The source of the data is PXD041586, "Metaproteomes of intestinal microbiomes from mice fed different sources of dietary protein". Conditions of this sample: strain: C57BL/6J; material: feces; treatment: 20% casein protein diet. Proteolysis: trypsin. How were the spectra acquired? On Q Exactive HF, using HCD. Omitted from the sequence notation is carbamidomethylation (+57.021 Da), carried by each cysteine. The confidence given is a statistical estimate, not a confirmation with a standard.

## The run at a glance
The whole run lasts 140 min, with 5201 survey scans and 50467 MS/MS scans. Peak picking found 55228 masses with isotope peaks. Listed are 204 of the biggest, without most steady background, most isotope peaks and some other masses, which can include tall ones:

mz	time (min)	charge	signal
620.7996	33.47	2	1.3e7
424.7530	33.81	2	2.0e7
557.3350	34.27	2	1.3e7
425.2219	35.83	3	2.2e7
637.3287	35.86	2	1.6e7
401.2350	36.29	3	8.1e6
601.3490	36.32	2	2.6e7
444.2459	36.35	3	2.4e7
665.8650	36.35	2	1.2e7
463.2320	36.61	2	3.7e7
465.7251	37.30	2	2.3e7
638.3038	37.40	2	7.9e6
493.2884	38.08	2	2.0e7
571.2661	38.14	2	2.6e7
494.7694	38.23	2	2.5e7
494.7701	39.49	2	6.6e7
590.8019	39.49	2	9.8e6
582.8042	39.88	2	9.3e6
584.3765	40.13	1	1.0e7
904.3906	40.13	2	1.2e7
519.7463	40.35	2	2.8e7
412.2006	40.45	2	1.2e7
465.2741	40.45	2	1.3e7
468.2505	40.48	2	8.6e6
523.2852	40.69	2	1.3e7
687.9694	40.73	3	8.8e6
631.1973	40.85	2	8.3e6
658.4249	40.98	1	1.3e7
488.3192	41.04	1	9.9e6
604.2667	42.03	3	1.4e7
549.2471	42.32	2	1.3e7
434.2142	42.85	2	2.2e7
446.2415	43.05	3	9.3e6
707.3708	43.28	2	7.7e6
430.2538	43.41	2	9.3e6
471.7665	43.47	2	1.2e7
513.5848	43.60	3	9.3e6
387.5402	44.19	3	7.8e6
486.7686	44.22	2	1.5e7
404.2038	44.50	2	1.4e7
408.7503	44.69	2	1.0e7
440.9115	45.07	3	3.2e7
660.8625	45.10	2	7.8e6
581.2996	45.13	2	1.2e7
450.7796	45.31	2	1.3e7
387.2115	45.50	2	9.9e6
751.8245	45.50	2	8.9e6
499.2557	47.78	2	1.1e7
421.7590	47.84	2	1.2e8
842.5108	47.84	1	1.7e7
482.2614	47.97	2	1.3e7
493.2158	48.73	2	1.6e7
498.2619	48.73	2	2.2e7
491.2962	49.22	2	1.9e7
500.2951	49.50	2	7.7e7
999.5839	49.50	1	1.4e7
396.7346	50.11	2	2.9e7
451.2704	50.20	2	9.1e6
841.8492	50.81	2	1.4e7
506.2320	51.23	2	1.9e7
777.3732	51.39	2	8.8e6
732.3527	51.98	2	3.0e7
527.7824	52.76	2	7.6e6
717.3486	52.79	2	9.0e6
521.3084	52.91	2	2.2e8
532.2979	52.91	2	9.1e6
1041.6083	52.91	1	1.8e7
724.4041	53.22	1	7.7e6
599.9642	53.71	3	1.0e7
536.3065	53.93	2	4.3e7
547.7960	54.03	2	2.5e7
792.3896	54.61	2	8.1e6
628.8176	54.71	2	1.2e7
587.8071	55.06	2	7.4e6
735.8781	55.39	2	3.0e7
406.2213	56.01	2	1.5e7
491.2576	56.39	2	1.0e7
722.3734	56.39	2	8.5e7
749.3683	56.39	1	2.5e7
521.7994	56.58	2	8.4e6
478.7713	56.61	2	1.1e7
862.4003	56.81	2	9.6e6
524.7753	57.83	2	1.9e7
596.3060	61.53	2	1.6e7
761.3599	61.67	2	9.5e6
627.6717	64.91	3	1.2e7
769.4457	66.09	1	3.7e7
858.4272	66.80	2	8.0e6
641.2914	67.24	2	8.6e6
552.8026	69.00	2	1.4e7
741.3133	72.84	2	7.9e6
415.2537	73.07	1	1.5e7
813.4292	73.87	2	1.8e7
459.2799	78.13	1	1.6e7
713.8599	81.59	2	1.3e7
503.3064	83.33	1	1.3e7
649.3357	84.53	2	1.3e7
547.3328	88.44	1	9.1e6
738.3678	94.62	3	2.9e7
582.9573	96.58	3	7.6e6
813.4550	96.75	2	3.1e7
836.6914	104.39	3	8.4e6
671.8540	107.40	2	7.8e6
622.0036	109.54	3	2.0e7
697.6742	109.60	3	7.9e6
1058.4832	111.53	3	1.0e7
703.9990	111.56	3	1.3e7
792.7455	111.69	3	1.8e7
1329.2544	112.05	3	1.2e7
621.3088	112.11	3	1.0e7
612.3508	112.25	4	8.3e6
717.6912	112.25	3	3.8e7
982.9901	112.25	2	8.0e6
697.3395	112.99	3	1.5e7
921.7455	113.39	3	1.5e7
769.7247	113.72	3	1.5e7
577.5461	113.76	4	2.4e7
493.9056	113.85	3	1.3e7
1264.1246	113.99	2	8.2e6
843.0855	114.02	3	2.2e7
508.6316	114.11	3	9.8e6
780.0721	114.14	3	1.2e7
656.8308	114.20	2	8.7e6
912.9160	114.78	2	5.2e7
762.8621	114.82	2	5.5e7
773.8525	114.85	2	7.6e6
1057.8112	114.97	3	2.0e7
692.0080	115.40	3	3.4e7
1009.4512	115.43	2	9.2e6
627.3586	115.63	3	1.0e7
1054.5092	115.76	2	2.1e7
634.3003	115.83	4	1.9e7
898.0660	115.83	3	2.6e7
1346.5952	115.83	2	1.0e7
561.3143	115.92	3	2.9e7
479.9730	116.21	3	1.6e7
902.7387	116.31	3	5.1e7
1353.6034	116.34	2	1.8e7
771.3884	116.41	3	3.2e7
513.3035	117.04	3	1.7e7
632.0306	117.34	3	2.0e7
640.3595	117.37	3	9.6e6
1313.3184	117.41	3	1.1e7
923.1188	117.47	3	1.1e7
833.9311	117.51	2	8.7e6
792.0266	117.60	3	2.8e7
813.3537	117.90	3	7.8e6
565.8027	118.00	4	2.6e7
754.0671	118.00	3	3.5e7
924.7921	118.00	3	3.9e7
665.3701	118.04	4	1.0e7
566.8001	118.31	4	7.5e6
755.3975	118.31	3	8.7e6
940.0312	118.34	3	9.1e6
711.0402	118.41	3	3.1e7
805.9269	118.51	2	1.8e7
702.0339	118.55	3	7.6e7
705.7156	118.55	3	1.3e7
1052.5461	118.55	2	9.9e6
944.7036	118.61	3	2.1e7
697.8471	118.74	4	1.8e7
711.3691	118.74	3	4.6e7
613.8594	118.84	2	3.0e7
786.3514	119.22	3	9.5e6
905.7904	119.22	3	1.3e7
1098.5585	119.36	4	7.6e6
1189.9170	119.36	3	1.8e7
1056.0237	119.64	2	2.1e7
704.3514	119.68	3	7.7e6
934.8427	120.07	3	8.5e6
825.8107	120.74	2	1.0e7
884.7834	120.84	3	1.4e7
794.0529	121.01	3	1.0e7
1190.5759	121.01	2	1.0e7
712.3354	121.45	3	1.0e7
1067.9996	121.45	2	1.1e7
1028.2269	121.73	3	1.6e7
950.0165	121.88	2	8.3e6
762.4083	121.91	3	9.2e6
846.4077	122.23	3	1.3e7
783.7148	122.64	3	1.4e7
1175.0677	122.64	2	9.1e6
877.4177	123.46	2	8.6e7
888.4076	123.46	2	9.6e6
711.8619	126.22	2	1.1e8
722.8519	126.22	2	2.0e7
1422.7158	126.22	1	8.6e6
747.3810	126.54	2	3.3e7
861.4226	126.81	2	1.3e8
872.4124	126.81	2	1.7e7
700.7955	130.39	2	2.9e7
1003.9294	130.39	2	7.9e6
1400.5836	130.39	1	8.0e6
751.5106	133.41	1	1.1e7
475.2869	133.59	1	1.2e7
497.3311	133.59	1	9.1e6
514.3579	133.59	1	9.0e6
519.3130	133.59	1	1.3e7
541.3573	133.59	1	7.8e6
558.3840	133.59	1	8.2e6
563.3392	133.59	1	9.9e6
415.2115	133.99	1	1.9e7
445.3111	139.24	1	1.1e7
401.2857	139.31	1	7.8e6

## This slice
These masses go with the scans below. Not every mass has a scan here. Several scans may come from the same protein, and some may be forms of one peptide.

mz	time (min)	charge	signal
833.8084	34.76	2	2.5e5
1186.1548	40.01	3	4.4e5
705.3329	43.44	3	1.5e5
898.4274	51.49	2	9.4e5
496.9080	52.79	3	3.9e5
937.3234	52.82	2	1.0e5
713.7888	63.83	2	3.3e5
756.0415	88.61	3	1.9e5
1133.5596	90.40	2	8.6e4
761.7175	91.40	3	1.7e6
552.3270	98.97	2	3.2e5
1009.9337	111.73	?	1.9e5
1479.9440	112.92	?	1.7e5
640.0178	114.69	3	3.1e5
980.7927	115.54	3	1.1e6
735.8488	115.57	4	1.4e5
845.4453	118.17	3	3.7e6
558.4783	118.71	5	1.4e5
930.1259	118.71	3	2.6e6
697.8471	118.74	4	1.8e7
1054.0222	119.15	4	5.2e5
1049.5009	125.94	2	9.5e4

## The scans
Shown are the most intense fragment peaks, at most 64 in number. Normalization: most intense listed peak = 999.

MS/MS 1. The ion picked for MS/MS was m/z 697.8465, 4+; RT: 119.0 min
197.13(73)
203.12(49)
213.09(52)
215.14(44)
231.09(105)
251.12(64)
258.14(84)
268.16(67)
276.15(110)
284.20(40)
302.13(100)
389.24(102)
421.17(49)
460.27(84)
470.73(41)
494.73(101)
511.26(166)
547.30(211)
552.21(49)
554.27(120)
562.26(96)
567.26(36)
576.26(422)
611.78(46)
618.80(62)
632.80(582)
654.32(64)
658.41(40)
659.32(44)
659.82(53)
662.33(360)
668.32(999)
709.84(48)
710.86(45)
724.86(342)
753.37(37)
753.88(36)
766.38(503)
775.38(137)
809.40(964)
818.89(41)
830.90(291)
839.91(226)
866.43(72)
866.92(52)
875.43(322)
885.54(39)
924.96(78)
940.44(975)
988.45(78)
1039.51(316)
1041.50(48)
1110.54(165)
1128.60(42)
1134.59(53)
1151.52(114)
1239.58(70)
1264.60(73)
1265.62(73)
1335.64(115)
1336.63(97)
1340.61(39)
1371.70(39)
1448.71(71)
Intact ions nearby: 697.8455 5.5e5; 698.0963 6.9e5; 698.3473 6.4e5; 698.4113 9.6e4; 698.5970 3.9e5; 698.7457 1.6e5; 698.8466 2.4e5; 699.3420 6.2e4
Peaks accounted for: 276.15: y2 | 389.24: y3 | 460.27: y4 | 547.30: y5 | 662.33: y6 | 809.40: y7 | 940.44: y8 | 470.73: y8²⁺ | 1039.51: y9 | 1110.54: y10 | 1239.58: y11 | 988.45: b10 | 494.73: b10²⁺ | 1151.52: b11 | 576.26: b11²⁺ | 1264.60: b12 | 632.80: b12²⁺ | 1335.64: b13 | 668.32: b13²⁺ | 1448.71: b14 | 724.86: b14²⁺ | 775.38: b15²⁺ | 839.91: b16²⁺ | 875.43: b17²⁺ | 924.96: b18²⁺ | 258.14: y2-H2O | 611.78: y11-NH3²⁺ | 567.26: b11-H2O²⁺ | 659.32: b13-H2O²⁺ | 766.38: b15-H2O²⁺ | 830.90: b16-H2O²⁺ | 866.43: b17-H2O²⁺ | 866.92: b17-NH3²⁺ | 197.13: internal-LT-H2O | 213.09: internal-TE-H2O | 215.14: internal-LT | 231.09: internal-TE | 302.13: internal-TEA | 421.17: internal-FDSA | 659.82: b13-H2O²⁺ iso1 | 1265.62: b12 iso1
What it could be: {"IDQGHHAGTAYLALTEAVMFDSAIEK": "high, 99%"}
Protein: Alkaline phosphatase (Alpi, F8VPQ6, Mus musculus)

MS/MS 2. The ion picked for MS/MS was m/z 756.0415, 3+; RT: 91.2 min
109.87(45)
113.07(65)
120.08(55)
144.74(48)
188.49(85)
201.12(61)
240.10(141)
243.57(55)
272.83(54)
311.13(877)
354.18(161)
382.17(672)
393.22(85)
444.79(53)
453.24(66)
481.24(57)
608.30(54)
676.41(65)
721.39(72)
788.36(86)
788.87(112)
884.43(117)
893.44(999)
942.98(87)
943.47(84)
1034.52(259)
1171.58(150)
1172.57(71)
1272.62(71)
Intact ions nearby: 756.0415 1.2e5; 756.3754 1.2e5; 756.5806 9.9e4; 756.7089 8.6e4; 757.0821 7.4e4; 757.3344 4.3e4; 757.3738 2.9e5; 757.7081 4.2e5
Peaks accounted for: 393.22: y3 | 676.41: y6 | 1034.52: y10 | 1171.58: y11 | 1272.62: y12 | 788.36: y15²⁺ | 893.44: y17²⁺ | 942.98: y18²⁺ | 240.10: b2 | 311.13: b3 | 382.17: b4 | 481.24: b5 | 884.43: y17-H2O²⁺ | 354.18: a4 | 453.24: a5 | 201.12: internal-LS | 120.08: F immonium | 788.87: y15²⁺ iso1
What it could be: {"(pyro)-QQAAVPLSSETHGGEDVAIFAR": "fairly high, 90%"}
Protein: Alkaline phosphatase (Alpi, F8VPQ6, Mus musculus)

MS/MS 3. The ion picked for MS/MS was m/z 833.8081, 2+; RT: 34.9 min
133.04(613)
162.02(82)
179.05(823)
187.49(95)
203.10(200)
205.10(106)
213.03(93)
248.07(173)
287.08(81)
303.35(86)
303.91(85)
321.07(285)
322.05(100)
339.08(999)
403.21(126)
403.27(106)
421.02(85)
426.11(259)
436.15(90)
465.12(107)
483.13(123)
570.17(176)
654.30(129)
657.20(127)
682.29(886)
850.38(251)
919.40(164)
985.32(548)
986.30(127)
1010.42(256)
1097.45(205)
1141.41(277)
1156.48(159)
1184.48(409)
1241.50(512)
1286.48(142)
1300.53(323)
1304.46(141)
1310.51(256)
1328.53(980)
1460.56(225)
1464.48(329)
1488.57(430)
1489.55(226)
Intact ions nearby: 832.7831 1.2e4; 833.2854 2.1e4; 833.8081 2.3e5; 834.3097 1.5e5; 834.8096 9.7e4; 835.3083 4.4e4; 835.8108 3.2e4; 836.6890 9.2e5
Peaks accounted for: 179.05: y1 | 339.08: y2 | 426.11: y3 | 483.13: y4 | 570.17: y5 | 657.20: y6 | 985.32: y9 | 1141.41: y10 | 203.10: b2 | 682.29: b5 | 850.38: b7 | 1010.42: b8 | 1097.45: b9 | 1184.48: b10 | 1241.50: b11 | 1328.53: b12 | 1488.57: b13 | 321.07: y2-H2O | 465.12: y4-H2O | 1310.51: b12-H2O | 654.30: a5 | 1156.48: a10 | 1300.53: a12 | 1460.56: a13 | 248.07: internal-CS | 133.04: C(cam) immonium
What it could be: {"TTCYRPACSSGSCC": "high, 99%"}
Protein: Keratin associated protein 4-6 (Krtap4-6, Q3V4B7, Mus musculus) (or a close relative), a common contaminant

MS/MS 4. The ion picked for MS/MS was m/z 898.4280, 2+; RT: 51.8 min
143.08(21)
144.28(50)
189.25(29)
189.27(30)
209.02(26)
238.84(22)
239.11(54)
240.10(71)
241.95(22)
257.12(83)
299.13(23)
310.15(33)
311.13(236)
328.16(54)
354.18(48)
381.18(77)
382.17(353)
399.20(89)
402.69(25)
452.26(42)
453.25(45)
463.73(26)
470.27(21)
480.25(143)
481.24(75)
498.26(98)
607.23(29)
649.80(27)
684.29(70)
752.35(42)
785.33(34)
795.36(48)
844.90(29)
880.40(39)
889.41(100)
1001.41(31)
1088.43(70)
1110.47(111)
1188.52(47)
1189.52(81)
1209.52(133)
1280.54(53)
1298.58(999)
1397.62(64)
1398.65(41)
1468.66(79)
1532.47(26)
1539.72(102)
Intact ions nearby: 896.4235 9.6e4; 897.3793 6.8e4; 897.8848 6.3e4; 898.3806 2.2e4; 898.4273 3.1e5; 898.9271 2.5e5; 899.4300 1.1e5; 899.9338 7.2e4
Peaks accounted for: 684.29: y7 | 785.33: y8 | 1001.41: y10 | 1088.43: y11 | 1298.58: y13 | 649.80: y13²⁺ | 1468.66: y15 | 1539.72: y16 | 257.12: b2 | 328.16: b3 | 399.20: b4 | 498.26: b5 | 239.11: b2-H2O | 240.10: b2-NH3 | 310.15: b3-H2O | 311.13: b3-NH3 | 381.18: b4-H2O | 382.17: b4-NH3 | 480.25: b5-H2O | 481.24: b5-NH3 | 795.36: b16-H2O²⁺ | 844.90: b17-H2O²⁺ | 470.27: a5 | 889.41: p-H2O²⁺
What it could be: {"QQAAVPLSSETHGGEDVA": "fairly high, 90%"}
Protein: Alkaline phosphatase (Alpi, F8VPQ6, Mus musculus)

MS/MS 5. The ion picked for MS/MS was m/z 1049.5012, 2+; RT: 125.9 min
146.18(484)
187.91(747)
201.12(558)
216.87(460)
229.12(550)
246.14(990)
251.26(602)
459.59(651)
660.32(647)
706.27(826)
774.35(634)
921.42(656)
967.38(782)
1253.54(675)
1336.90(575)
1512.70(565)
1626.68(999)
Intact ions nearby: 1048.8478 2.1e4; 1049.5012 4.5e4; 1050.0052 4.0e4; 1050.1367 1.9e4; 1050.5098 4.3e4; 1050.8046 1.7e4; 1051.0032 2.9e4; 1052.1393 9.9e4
Peaks accounted for: 246.14: y2 | 660.32: b6 | 774.35: b7 | 921.42: b8 | 1626.68: b14 | 229.12: y2-NH3
What it could be: {"IGM(ox)VGWNFGQFEEDILNI": "fairly high, 90%"}
Protein: Protein-glutamine gamma-glutamyltransferase E (Tgm3, Q08189, Mus musculus)

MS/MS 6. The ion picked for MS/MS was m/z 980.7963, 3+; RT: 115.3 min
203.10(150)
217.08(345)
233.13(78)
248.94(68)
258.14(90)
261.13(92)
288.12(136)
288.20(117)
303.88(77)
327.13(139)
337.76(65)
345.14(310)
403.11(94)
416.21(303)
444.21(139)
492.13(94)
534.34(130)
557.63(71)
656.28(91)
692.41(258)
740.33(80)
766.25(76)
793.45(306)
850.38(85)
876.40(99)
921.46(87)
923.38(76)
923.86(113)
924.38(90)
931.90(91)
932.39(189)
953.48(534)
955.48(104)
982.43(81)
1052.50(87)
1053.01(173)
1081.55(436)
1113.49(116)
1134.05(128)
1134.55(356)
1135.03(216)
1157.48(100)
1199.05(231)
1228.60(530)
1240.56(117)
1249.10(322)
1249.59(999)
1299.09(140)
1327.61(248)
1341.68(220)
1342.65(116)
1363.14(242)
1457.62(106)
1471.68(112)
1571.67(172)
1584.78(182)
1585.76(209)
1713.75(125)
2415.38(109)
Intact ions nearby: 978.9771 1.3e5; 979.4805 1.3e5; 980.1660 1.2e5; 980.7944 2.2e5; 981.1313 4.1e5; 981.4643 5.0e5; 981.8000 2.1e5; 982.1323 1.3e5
Peaks accounted for: 288.20: y2 | 534.34: y4 | 692.41: y6 | 793.45: y7 | 953.48: y8 | 1081.55: y9 | 1228.60: y10 | 1341.68: y11 | 1584.78: y13 | 921.46: y15²⁺ | 1052.50: y17²⁺ | 1134.05: y18²⁺ | 1249.10: y20²⁺ | 217.08: b2 | 288.12: b3 | 345.14: b4 | 444.21: b5 | 1240.56: y20-NH3²⁺ | 327.13: b4-H2O | 656.28: b7-H2O | 416.21: a5 | 258.14: internal-EK | 1053.01: y17²⁺ iso1
What it could be: {"SEAGVTEYFDEKNELFQCTGTFVIR": "high, 99%"}
Protein: Glutelin type-B 1 (GluB1-A, P14323, Oryza sativa) (or a close relative)

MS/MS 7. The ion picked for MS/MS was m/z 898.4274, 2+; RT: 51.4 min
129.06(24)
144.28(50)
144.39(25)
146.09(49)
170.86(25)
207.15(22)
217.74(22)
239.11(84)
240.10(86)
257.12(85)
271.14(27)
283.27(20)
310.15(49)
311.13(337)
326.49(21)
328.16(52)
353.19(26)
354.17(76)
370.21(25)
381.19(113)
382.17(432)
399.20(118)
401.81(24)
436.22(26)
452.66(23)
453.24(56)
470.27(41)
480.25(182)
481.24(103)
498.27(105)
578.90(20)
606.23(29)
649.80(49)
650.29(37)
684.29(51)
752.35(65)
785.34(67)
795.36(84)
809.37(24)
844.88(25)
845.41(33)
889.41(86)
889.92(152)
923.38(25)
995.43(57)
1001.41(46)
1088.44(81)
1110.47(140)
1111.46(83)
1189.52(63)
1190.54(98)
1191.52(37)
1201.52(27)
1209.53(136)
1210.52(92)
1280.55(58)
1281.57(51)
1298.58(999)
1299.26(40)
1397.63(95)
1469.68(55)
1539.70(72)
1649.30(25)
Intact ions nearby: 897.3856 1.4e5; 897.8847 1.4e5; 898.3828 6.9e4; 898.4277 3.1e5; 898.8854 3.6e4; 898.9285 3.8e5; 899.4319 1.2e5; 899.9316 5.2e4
The same precursor as scan 4 and at about the same time. The peaks in common include scan 4's b5, y7, y8, y10, y11, y13, y13²⁺ and y16.
Peaks accounted for: 684.29: y7 | 785.34: y8 | 1001.41: y10 | 1088.44: y11 | 1201.52: y12 | 1298.58: y13 | 649.80: y13²⁺ | 1397.63: y14 | 1539.70: y16 | 257.12: b2 | 328.16: b3 | 399.20: b4 | 498.27: b5 | 1280.55: y13-H2O | 239.11: b2-H2O | 240.10: b2-NH3 | 310.15: b3-H2O | 311.13: b3-NH3 | 381.19: b4-H2O | 382.17: b4-NH3 | 480.25: b5-H2O | 481.24: b5-NH3 | 795.36: b16-H2O²⁺ | 844.88: b17-H2O²⁺ | 470.27: a5 | 889.41: p-H2O²⁺ | 889.92: p-NH3²⁺ | 271.14: internal-QAA | 370.21: internal-QAAV
What it could be: {"QQAAVPLSSETHGGEDVA": "high, 99%"}
Protein: Alkaline phosphatase (Alpi, F8VPQ6, Mus musculus)

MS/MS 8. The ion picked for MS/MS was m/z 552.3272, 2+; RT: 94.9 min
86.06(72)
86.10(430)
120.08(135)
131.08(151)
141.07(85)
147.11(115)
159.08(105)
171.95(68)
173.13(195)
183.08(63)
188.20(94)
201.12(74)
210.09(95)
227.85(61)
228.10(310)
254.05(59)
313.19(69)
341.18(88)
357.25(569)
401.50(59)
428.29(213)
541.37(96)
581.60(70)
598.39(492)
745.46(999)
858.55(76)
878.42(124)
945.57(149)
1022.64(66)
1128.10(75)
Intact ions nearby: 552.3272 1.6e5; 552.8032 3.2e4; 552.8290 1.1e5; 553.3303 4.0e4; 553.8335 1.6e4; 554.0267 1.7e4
Peaks accounted for: 147.11: y1 | 357.25: y3 | 428.29: y4 | 541.37: y5 | 598.39: y6 | 745.46: y7 | 858.55: y8 | 945.57: y9 | 159.08: b2 | 141.07: b2-H2O | 228.10: b3-H2O | 341.18: b4-H2O | 131.08: a2 | 173.13: internal-SI-CO | 201.12: internal-SI | 86.10: L/I immonium | 120.08: F immonium
What it could be: {"GTSIFGLAPLK": "high, 99%"}
Protein: Alkaline phosphatase (Alpi, F8VPQ6, Mus musculus)

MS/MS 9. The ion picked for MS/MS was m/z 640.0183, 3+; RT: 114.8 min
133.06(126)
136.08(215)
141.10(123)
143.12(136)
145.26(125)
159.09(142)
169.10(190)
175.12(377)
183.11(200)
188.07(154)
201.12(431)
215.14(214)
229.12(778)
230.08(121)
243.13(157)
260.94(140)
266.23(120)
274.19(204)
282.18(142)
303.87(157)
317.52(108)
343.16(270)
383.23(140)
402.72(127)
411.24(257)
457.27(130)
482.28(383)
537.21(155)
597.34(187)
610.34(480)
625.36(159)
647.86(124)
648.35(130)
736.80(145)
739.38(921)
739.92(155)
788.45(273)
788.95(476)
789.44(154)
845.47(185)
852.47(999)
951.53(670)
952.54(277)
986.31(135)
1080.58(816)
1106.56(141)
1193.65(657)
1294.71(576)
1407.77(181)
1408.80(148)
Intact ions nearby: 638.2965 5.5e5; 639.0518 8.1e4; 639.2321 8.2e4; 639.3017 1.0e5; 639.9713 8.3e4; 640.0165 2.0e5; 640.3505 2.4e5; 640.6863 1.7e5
Peaks accounted for: 175.12: y1 | 274.19: y2 | 411.24: y3 | 482.28: y4 | 610.34: y5 | 739.38: y6 | 852.47: y7 | 951.53: y8 | 1080.58: y9 | 1193.65: y10 | 597.34: y10²⁺ | 1294.71: y11 | 647.86: y11²⁺ | 739.92: y13²⁺ | 788.45: y14²⁺ | 845.47: y15²⁺ | 229.12: b2 | 343.16: b3 | 201.12: a2 | 141.10: internal-PA-CO | 169.10: internal-PA | 215.14: internal-LT | 230.08: internal-DN | 243.13: internal-LE | 282.18: internal-PAL | 383.23: internal-PALT | 788.95: y14²⁺ iso1
What it could be: {"LDNPALTLEVLEQAHVR": "high, 99%"}
Protein: Protein-glutamine gamma-glutamyltransferase E (Tgm3, Q08189, Mus musculus)

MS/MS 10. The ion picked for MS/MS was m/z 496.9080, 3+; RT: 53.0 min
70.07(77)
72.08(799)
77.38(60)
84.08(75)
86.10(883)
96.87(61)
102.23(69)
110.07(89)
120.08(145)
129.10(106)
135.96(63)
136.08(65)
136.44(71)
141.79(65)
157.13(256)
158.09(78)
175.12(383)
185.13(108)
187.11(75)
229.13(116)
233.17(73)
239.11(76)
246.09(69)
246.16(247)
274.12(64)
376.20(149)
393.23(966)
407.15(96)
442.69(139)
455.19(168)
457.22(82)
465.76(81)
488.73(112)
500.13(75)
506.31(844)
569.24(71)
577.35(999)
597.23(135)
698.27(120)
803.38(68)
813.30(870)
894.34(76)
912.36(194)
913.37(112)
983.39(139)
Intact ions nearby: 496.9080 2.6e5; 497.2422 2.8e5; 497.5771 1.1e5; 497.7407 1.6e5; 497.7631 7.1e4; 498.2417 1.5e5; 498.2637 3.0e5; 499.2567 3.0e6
Peaks accounted for: 175.12: y1 | 246.16: y2 | 393.23: y3 | 506.31: y4 | 577.35: y5 | 455.19: b4 | 569.24: b6 | 698.27: b7 | 813.30: b8 | 407.15: b8²⁺ | 158.09: y1-NH3 | 229.13: y2-NH3 | 376.20: y3-NH3 | 157.13: internal-AI-CO | 185.13: internal-AI | 239.11: internal-TH | 72.08: V immonium | 86.10: L/I immonium | 110.07: H immonium | 120.08: F immonium
What it could be: {"SETHGGEDVAIFAR": "high, 99%"}
Protein: Alkaline phosphatase (Alpi, F8VPQ6, Mus musculus)

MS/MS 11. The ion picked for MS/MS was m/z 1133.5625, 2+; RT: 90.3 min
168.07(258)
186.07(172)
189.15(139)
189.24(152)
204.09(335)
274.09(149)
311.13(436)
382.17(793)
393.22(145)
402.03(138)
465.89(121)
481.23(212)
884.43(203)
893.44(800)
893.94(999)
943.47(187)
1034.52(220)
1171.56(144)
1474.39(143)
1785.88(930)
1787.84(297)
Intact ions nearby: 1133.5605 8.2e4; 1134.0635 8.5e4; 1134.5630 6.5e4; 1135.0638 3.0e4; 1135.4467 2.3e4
Same neutral mass as scan 2, at another charge. Shared peaks include scan 2's b3, b4, b5, y3, y10, y11 and y17²⁺.
Peaks accounted for: 393.22: y3 | 1034.52: y10 | 1171.56: y11 | 1785.88: y17 | 893.44: y17²⁺ | 311.13: b3 | 382.17: b4 | 481.23: b5 | 884.43: y17-H2O²⁺ | 893.94: y17²⁺ iso1
What it could be: {"(pyro)-QQAAVPLSSETHGGEDVAIFAR": "fairly high, 90%"}
Protein: Alkaline phosphatase (Alpi, F8VPQ6, Mus musculus)

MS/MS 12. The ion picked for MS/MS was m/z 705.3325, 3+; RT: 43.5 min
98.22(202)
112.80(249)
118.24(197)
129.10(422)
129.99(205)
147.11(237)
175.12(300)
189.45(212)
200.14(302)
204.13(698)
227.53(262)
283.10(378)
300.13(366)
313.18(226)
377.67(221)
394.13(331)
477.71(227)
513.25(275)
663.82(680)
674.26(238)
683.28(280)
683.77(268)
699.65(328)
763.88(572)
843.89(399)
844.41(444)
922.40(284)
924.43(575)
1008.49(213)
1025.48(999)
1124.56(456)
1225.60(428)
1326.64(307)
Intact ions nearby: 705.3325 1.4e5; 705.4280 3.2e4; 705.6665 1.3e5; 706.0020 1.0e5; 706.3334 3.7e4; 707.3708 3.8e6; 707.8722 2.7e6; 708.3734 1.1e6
Peaks accounted for: 147.11: y1 | 204.13: y2 | 924.43: y8 | 1025.48: y9 | 513.25: y9²⁺ | 1124.56: y10 | 1225.60: y11 | 1326.64: y12 | 663.82: y12²⁺ | 763.88: y14²⁺ | 843.89: y15²⁺ | 300.13: b3 | 129.10: y1-H2O | 283.10: b3-NH3 | 699.65: p-NH3³⁺
What it could be: {"QNGQCSLTTVTGYKQEDGK": "high, 99%"}
Protein: Odorant-binding protein 1b (Obp1b, A2AEP0, Mus musculus)

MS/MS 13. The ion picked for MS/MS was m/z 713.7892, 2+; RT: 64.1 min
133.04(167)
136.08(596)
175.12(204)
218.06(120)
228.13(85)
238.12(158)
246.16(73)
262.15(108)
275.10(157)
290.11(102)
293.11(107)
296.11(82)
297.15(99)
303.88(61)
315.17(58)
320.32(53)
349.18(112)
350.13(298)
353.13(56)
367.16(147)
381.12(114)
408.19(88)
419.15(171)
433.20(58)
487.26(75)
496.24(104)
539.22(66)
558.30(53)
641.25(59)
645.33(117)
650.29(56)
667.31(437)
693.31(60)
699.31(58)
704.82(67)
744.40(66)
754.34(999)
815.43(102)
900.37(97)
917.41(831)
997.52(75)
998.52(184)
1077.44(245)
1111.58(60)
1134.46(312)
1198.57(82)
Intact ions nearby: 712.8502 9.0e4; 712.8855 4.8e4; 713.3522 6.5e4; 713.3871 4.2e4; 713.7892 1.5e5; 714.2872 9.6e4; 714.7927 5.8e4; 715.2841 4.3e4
Peaks accounted for: 175.12: y1 | 262.15: y2 | 349.18: y3 | 496.24: y4 | 667.31: y6 | 754.34: y7 | 917.41: y8 | 1077.44: y9 | 539.22: y9²⁺ | 1134.46: y10 | 293.11: b2 | 350.13: b3 | 650.29: y6-NH3 | 275.10: b2-H2O | 218.06: internal-GC | 381.12: internal-YGC | 133.04: C(cam) immonium | 136.08: Y immonium
What it could be: {"(ac)-SYGCYSGNFSSR": "high, 99%"}
Protein: Keratin-associated protein (Krtap13-1, Q8K198, Mus musculus) (or a close relative), a common contaminant

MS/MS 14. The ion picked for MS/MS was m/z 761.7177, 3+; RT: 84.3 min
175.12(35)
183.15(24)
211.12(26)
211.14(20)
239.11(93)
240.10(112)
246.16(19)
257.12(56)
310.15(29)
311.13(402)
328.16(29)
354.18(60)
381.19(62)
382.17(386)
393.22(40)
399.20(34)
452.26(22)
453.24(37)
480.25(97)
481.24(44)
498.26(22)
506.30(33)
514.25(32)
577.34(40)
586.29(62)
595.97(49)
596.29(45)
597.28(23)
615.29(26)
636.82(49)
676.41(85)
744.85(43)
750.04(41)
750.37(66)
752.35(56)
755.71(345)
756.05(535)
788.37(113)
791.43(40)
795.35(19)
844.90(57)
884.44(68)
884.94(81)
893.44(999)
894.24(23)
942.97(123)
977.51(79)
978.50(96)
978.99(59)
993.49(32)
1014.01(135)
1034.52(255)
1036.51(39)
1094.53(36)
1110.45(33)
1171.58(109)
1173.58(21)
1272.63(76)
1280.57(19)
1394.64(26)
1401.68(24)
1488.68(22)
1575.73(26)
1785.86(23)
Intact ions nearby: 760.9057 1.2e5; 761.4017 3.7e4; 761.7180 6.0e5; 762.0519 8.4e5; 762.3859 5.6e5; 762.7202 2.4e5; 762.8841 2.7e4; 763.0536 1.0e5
Compared with scan 11, the neutral mass is about 17.02 Da heavier. Recurring here: scan 11's y3, y10, y11, y17 and y17²⁺. Shifted by that mass: scan 11's b3 to 328.16, b4 to 399.20, b5 to 498.26.
Peaks accounted for: 175.12: y1 | 246.16: y2 | 393.22: y3 | 506.30: y4 | 577.34: y5 | 676.41: y6 | 791.43: y7 | 977.51: y9 | 1034.52: y10 | 1171.58: y11 | 586.29: y11²⁺ | 1272.63: y12 | 636.82: y12²⁺ | 1401.68: y13 | 744.85: y14²⁺ | 1575.73: y15 | 788.37: y15²⁺ | 844.90: y16²⁺ | 1785.86: y17 | 893.44: y17²⁺ | 942.97: y18²⁺ | 978.50: y19²⁺ | 1014.01: y20²⁺ | 257.12: b2 | 328.16: b3 | 399.20: b4 | 498.26: b5 | 884.44: y17-H2O²⁺ | 884.94: y17-NH3²⁺ | 239.11: b2-H2O | 240.10: b2-NH3 | 310.15: b3-H2O | 311.13: b3-NH3 | 381.19: b4-H2O | 382.17: b4-NH3 | 480.25: b5-H2O | 481.24: b5-NH3 | 993.49: b10-H2O | 1094.53: b11-H2O | 795.35: b16-H2O²⁺ | 755.71: p-H2O³⁺ | 756.05: p-NH3³⁺ | 183.15: internal-PL-CO | 211.14: internal-PL | 514.25: internal-PLSSE | 615.29: internal-PLSSET
What it could be: {"QQAAVPLSSETHGGEDVAIFAR": "high, 99%"}
Protein: Alkaline phosphatase (Alpi, F8VPQ6, Mus musculus)

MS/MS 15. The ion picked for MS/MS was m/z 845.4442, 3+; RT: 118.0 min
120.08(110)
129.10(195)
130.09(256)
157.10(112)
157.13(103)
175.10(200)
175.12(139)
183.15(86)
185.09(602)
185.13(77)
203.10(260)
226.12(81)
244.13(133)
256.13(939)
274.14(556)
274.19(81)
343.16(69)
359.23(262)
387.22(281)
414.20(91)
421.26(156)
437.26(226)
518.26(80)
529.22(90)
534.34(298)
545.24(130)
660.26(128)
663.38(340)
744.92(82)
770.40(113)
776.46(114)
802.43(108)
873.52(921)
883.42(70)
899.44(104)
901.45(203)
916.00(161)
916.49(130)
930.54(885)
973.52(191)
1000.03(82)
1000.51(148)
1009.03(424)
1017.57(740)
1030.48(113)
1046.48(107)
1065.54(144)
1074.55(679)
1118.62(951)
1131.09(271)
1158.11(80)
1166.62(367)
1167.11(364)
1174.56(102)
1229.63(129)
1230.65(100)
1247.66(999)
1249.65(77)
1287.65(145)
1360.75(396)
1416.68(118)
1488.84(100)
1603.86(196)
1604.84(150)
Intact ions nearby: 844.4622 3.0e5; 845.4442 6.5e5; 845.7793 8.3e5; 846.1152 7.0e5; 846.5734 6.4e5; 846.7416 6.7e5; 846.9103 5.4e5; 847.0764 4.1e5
Peaks accounted for: 175.12: y1 | 274.19: y2 | 421.26: y3 | 534.34: y4 | 663.38: y5 | 776.46: y6 | 873.52: y7 | 437.26: y7²⁺ | 930.54: y8 | 1017.57: y9 | 1118.62: y10 | 1247.66: y11 | 1360.75: y12 | 1488.84: y13 | 744.92: y13²⁺ | 1603.86: y14 | 802.43: y14²⁺ | 916.00: y16²⁺ | 973.52: y17²⁺ | 1009.03: y18²⁺ | 1074.55: y19²⁺ | 1166.62: y21²⁺ | 203.10: b2 | 274.14: b3 | 387.22: b4 | 518.26: b5 | 1046.48: b10 | 1174.56: b11 | 1287.65: b12 | 1000.03: y18-H2O²⁺ | 1000.51: y18-NH3²⁺ | 1065.54: y19-H2O²⁺ | 1158.11: y21-NH3²⁺ | 185.09: b2-H2O | 256.13: b3-H2O | 175.10: a2 | 359.23: a4 | 157.13: internal-AI-CO | 185.13: internal-AI | 244.13: internal-DK | 343.16: internal-DNI | 414.20: internal-ADNI | 120.08: F immonium
What it could be: {"TTAIMADNIDKIETSGPLELFVR": "high, 99%"}
Protein: Odorant-binding protein 1b (Obp1b, A2AEP0, Mus musculus)

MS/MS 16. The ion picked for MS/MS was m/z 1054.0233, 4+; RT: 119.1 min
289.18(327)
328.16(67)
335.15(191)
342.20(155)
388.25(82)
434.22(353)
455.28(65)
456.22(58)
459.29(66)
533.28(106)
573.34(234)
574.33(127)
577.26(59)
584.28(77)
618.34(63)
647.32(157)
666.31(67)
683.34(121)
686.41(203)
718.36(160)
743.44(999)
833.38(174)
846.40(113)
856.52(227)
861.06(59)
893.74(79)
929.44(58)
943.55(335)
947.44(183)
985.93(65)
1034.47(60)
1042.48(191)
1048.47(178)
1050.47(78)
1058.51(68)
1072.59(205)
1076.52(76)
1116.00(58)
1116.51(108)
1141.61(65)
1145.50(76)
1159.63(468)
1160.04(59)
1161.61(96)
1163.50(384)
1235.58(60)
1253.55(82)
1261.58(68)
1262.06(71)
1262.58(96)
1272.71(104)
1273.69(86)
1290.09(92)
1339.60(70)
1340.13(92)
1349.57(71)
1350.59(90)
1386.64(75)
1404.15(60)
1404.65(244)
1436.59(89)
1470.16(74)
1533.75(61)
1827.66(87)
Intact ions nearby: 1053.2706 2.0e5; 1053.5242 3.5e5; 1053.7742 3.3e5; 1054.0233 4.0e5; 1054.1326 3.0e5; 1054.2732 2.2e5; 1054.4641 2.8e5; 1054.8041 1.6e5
Peaks accounted for: 289.18: y3 | 388.25: y4 | 459.29: y5 | 573.34: y6 | 686.41: y7 | 743.44: y8 | 856.52: y9 | 328.16: b3 | 456.22: b4 | 584.28: b5 | 683.34: b6 | 846.40: b7 | 985.93: b18²⁺ | 1042.48: b19²⁺ | 1116.00: b20²⁺ | 1261.58: b23²⁺ | 1290.09: b24²⁺ | 1339.60: b25²⁺ | 1404.15: b26²⁺ | 666.31: b6-NH3 | 1116.51: b20²⁺ iso1 | 1404.65: b26²⁺ iso1
What it could be: {"AQQQQVYGSSIEQHSGQNIFSGFGVEM(ox)LSEALGINAVAAK picked at isotope +3": "fairly high, 90%"}
Protein: Glutelin type-B 1 (GluB1-A, P14323, Oryza sativa)

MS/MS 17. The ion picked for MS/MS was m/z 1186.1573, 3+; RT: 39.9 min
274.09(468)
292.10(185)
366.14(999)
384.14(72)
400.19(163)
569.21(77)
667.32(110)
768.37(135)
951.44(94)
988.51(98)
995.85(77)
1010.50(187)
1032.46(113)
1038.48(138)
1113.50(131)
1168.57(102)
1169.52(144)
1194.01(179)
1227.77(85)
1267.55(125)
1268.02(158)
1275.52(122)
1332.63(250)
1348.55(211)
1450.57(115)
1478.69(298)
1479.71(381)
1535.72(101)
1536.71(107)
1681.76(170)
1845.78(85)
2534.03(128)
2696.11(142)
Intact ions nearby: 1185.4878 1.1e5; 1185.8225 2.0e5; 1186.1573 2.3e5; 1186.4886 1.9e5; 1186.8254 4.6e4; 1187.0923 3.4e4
Peaks accounted for: no assignments
What it could be: none found

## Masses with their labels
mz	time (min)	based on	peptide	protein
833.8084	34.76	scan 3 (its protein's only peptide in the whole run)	TTCYRPACSSGSCC	Krtap4-6 (or a close relative), a contaminant (rests on one peptide)
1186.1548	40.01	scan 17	not assigned	-
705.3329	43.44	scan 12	QNGQCSLTTVTGYKQEDGK	Obp1b
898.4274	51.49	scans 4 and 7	QQAAVPLSSETHGGEDVA	Alpi
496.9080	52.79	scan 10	SETHGGEDVAIFAR	Alpi
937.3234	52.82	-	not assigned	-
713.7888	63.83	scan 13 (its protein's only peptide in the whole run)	(ac)-SYGCYSGNFSSR	Krtap13-1 (or a close relative), a contaminant (rests on one peptide)
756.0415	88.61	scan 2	(pyro)-QQAAVPLSSETHGGEDVAIFAR	Alpi
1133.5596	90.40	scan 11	(pyro)-QQAAVPLSSETHGGEDVAIFAR	Alpi
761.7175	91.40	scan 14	QQAAVPLSSETHGGEDVAIFAR	Alpi
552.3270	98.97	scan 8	GTSIFGLAPLK	Alpi
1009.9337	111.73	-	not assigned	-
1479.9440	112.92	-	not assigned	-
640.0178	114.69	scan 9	LDNPALTLEVLEQAHVR	Tgm3
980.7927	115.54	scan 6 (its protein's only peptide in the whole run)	SEAGVTEYFDEKNELFQCTGTFVIR	GluB1-A (or a close relative) (rests on one peptide)
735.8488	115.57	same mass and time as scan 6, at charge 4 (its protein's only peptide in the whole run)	SEAGVTEYFDEKNELFQCTGTFVIR	GluB1-A (or a close relative) (rests on one peptide)
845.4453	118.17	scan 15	TTAIMADNIDKIETSGPLELFVR	Obp1b
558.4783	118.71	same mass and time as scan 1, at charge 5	IDQGHHAGTAYLALTEAVMFDSAIEK	Alpi
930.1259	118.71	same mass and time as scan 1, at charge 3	IDQGHHAGTAYLALTEAVMFDSAIEK	Alpi
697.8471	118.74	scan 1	IDQGHHAGTAYLALTEAVMFDSAIEK	Alpi
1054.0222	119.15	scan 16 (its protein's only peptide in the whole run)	AQQQQVYGSSIEQHSGQNIFSGFGVEM(ox)LSEALGINAVAAK picked at isotope +3	GluB1-A (rests on one peptide)
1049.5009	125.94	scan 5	IGM(ox)VGWNFGQFEEDILNI	Tgm3

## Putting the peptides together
- Scans 1, 2, 4, 7, 8, 10, 11 and 14: 5 peptides of Alkaline phosphatase (Alpi, F8VPQ6, Mus musculus). These scans cover residues 335-360, 391-401 and 441-462 of its 554 residues.
- Scans 5 and 9: 2 peptides of Protein-glutamine gamma-glutamyltransferase E (Tgm3, Q08189, Mus musculus). These scans cover residues 171-188 and 592-608 of its 693 residues.
- Scans 6 and 16: 2 peptides of Glutelin type-B 1 (GluB1-A, P14323, Oryza sativa). These scans cover residues 61-85 and 208-247 of its 499 residues. 1 of the peptides could also come from a close relative.
- Scans 12 and 15: 2 peptides of Odorant-binding protein 1b (Obp1b, A2AEP0, Mus musculus). These scans cover residues 31-53 and 72-90 of its 171 residues.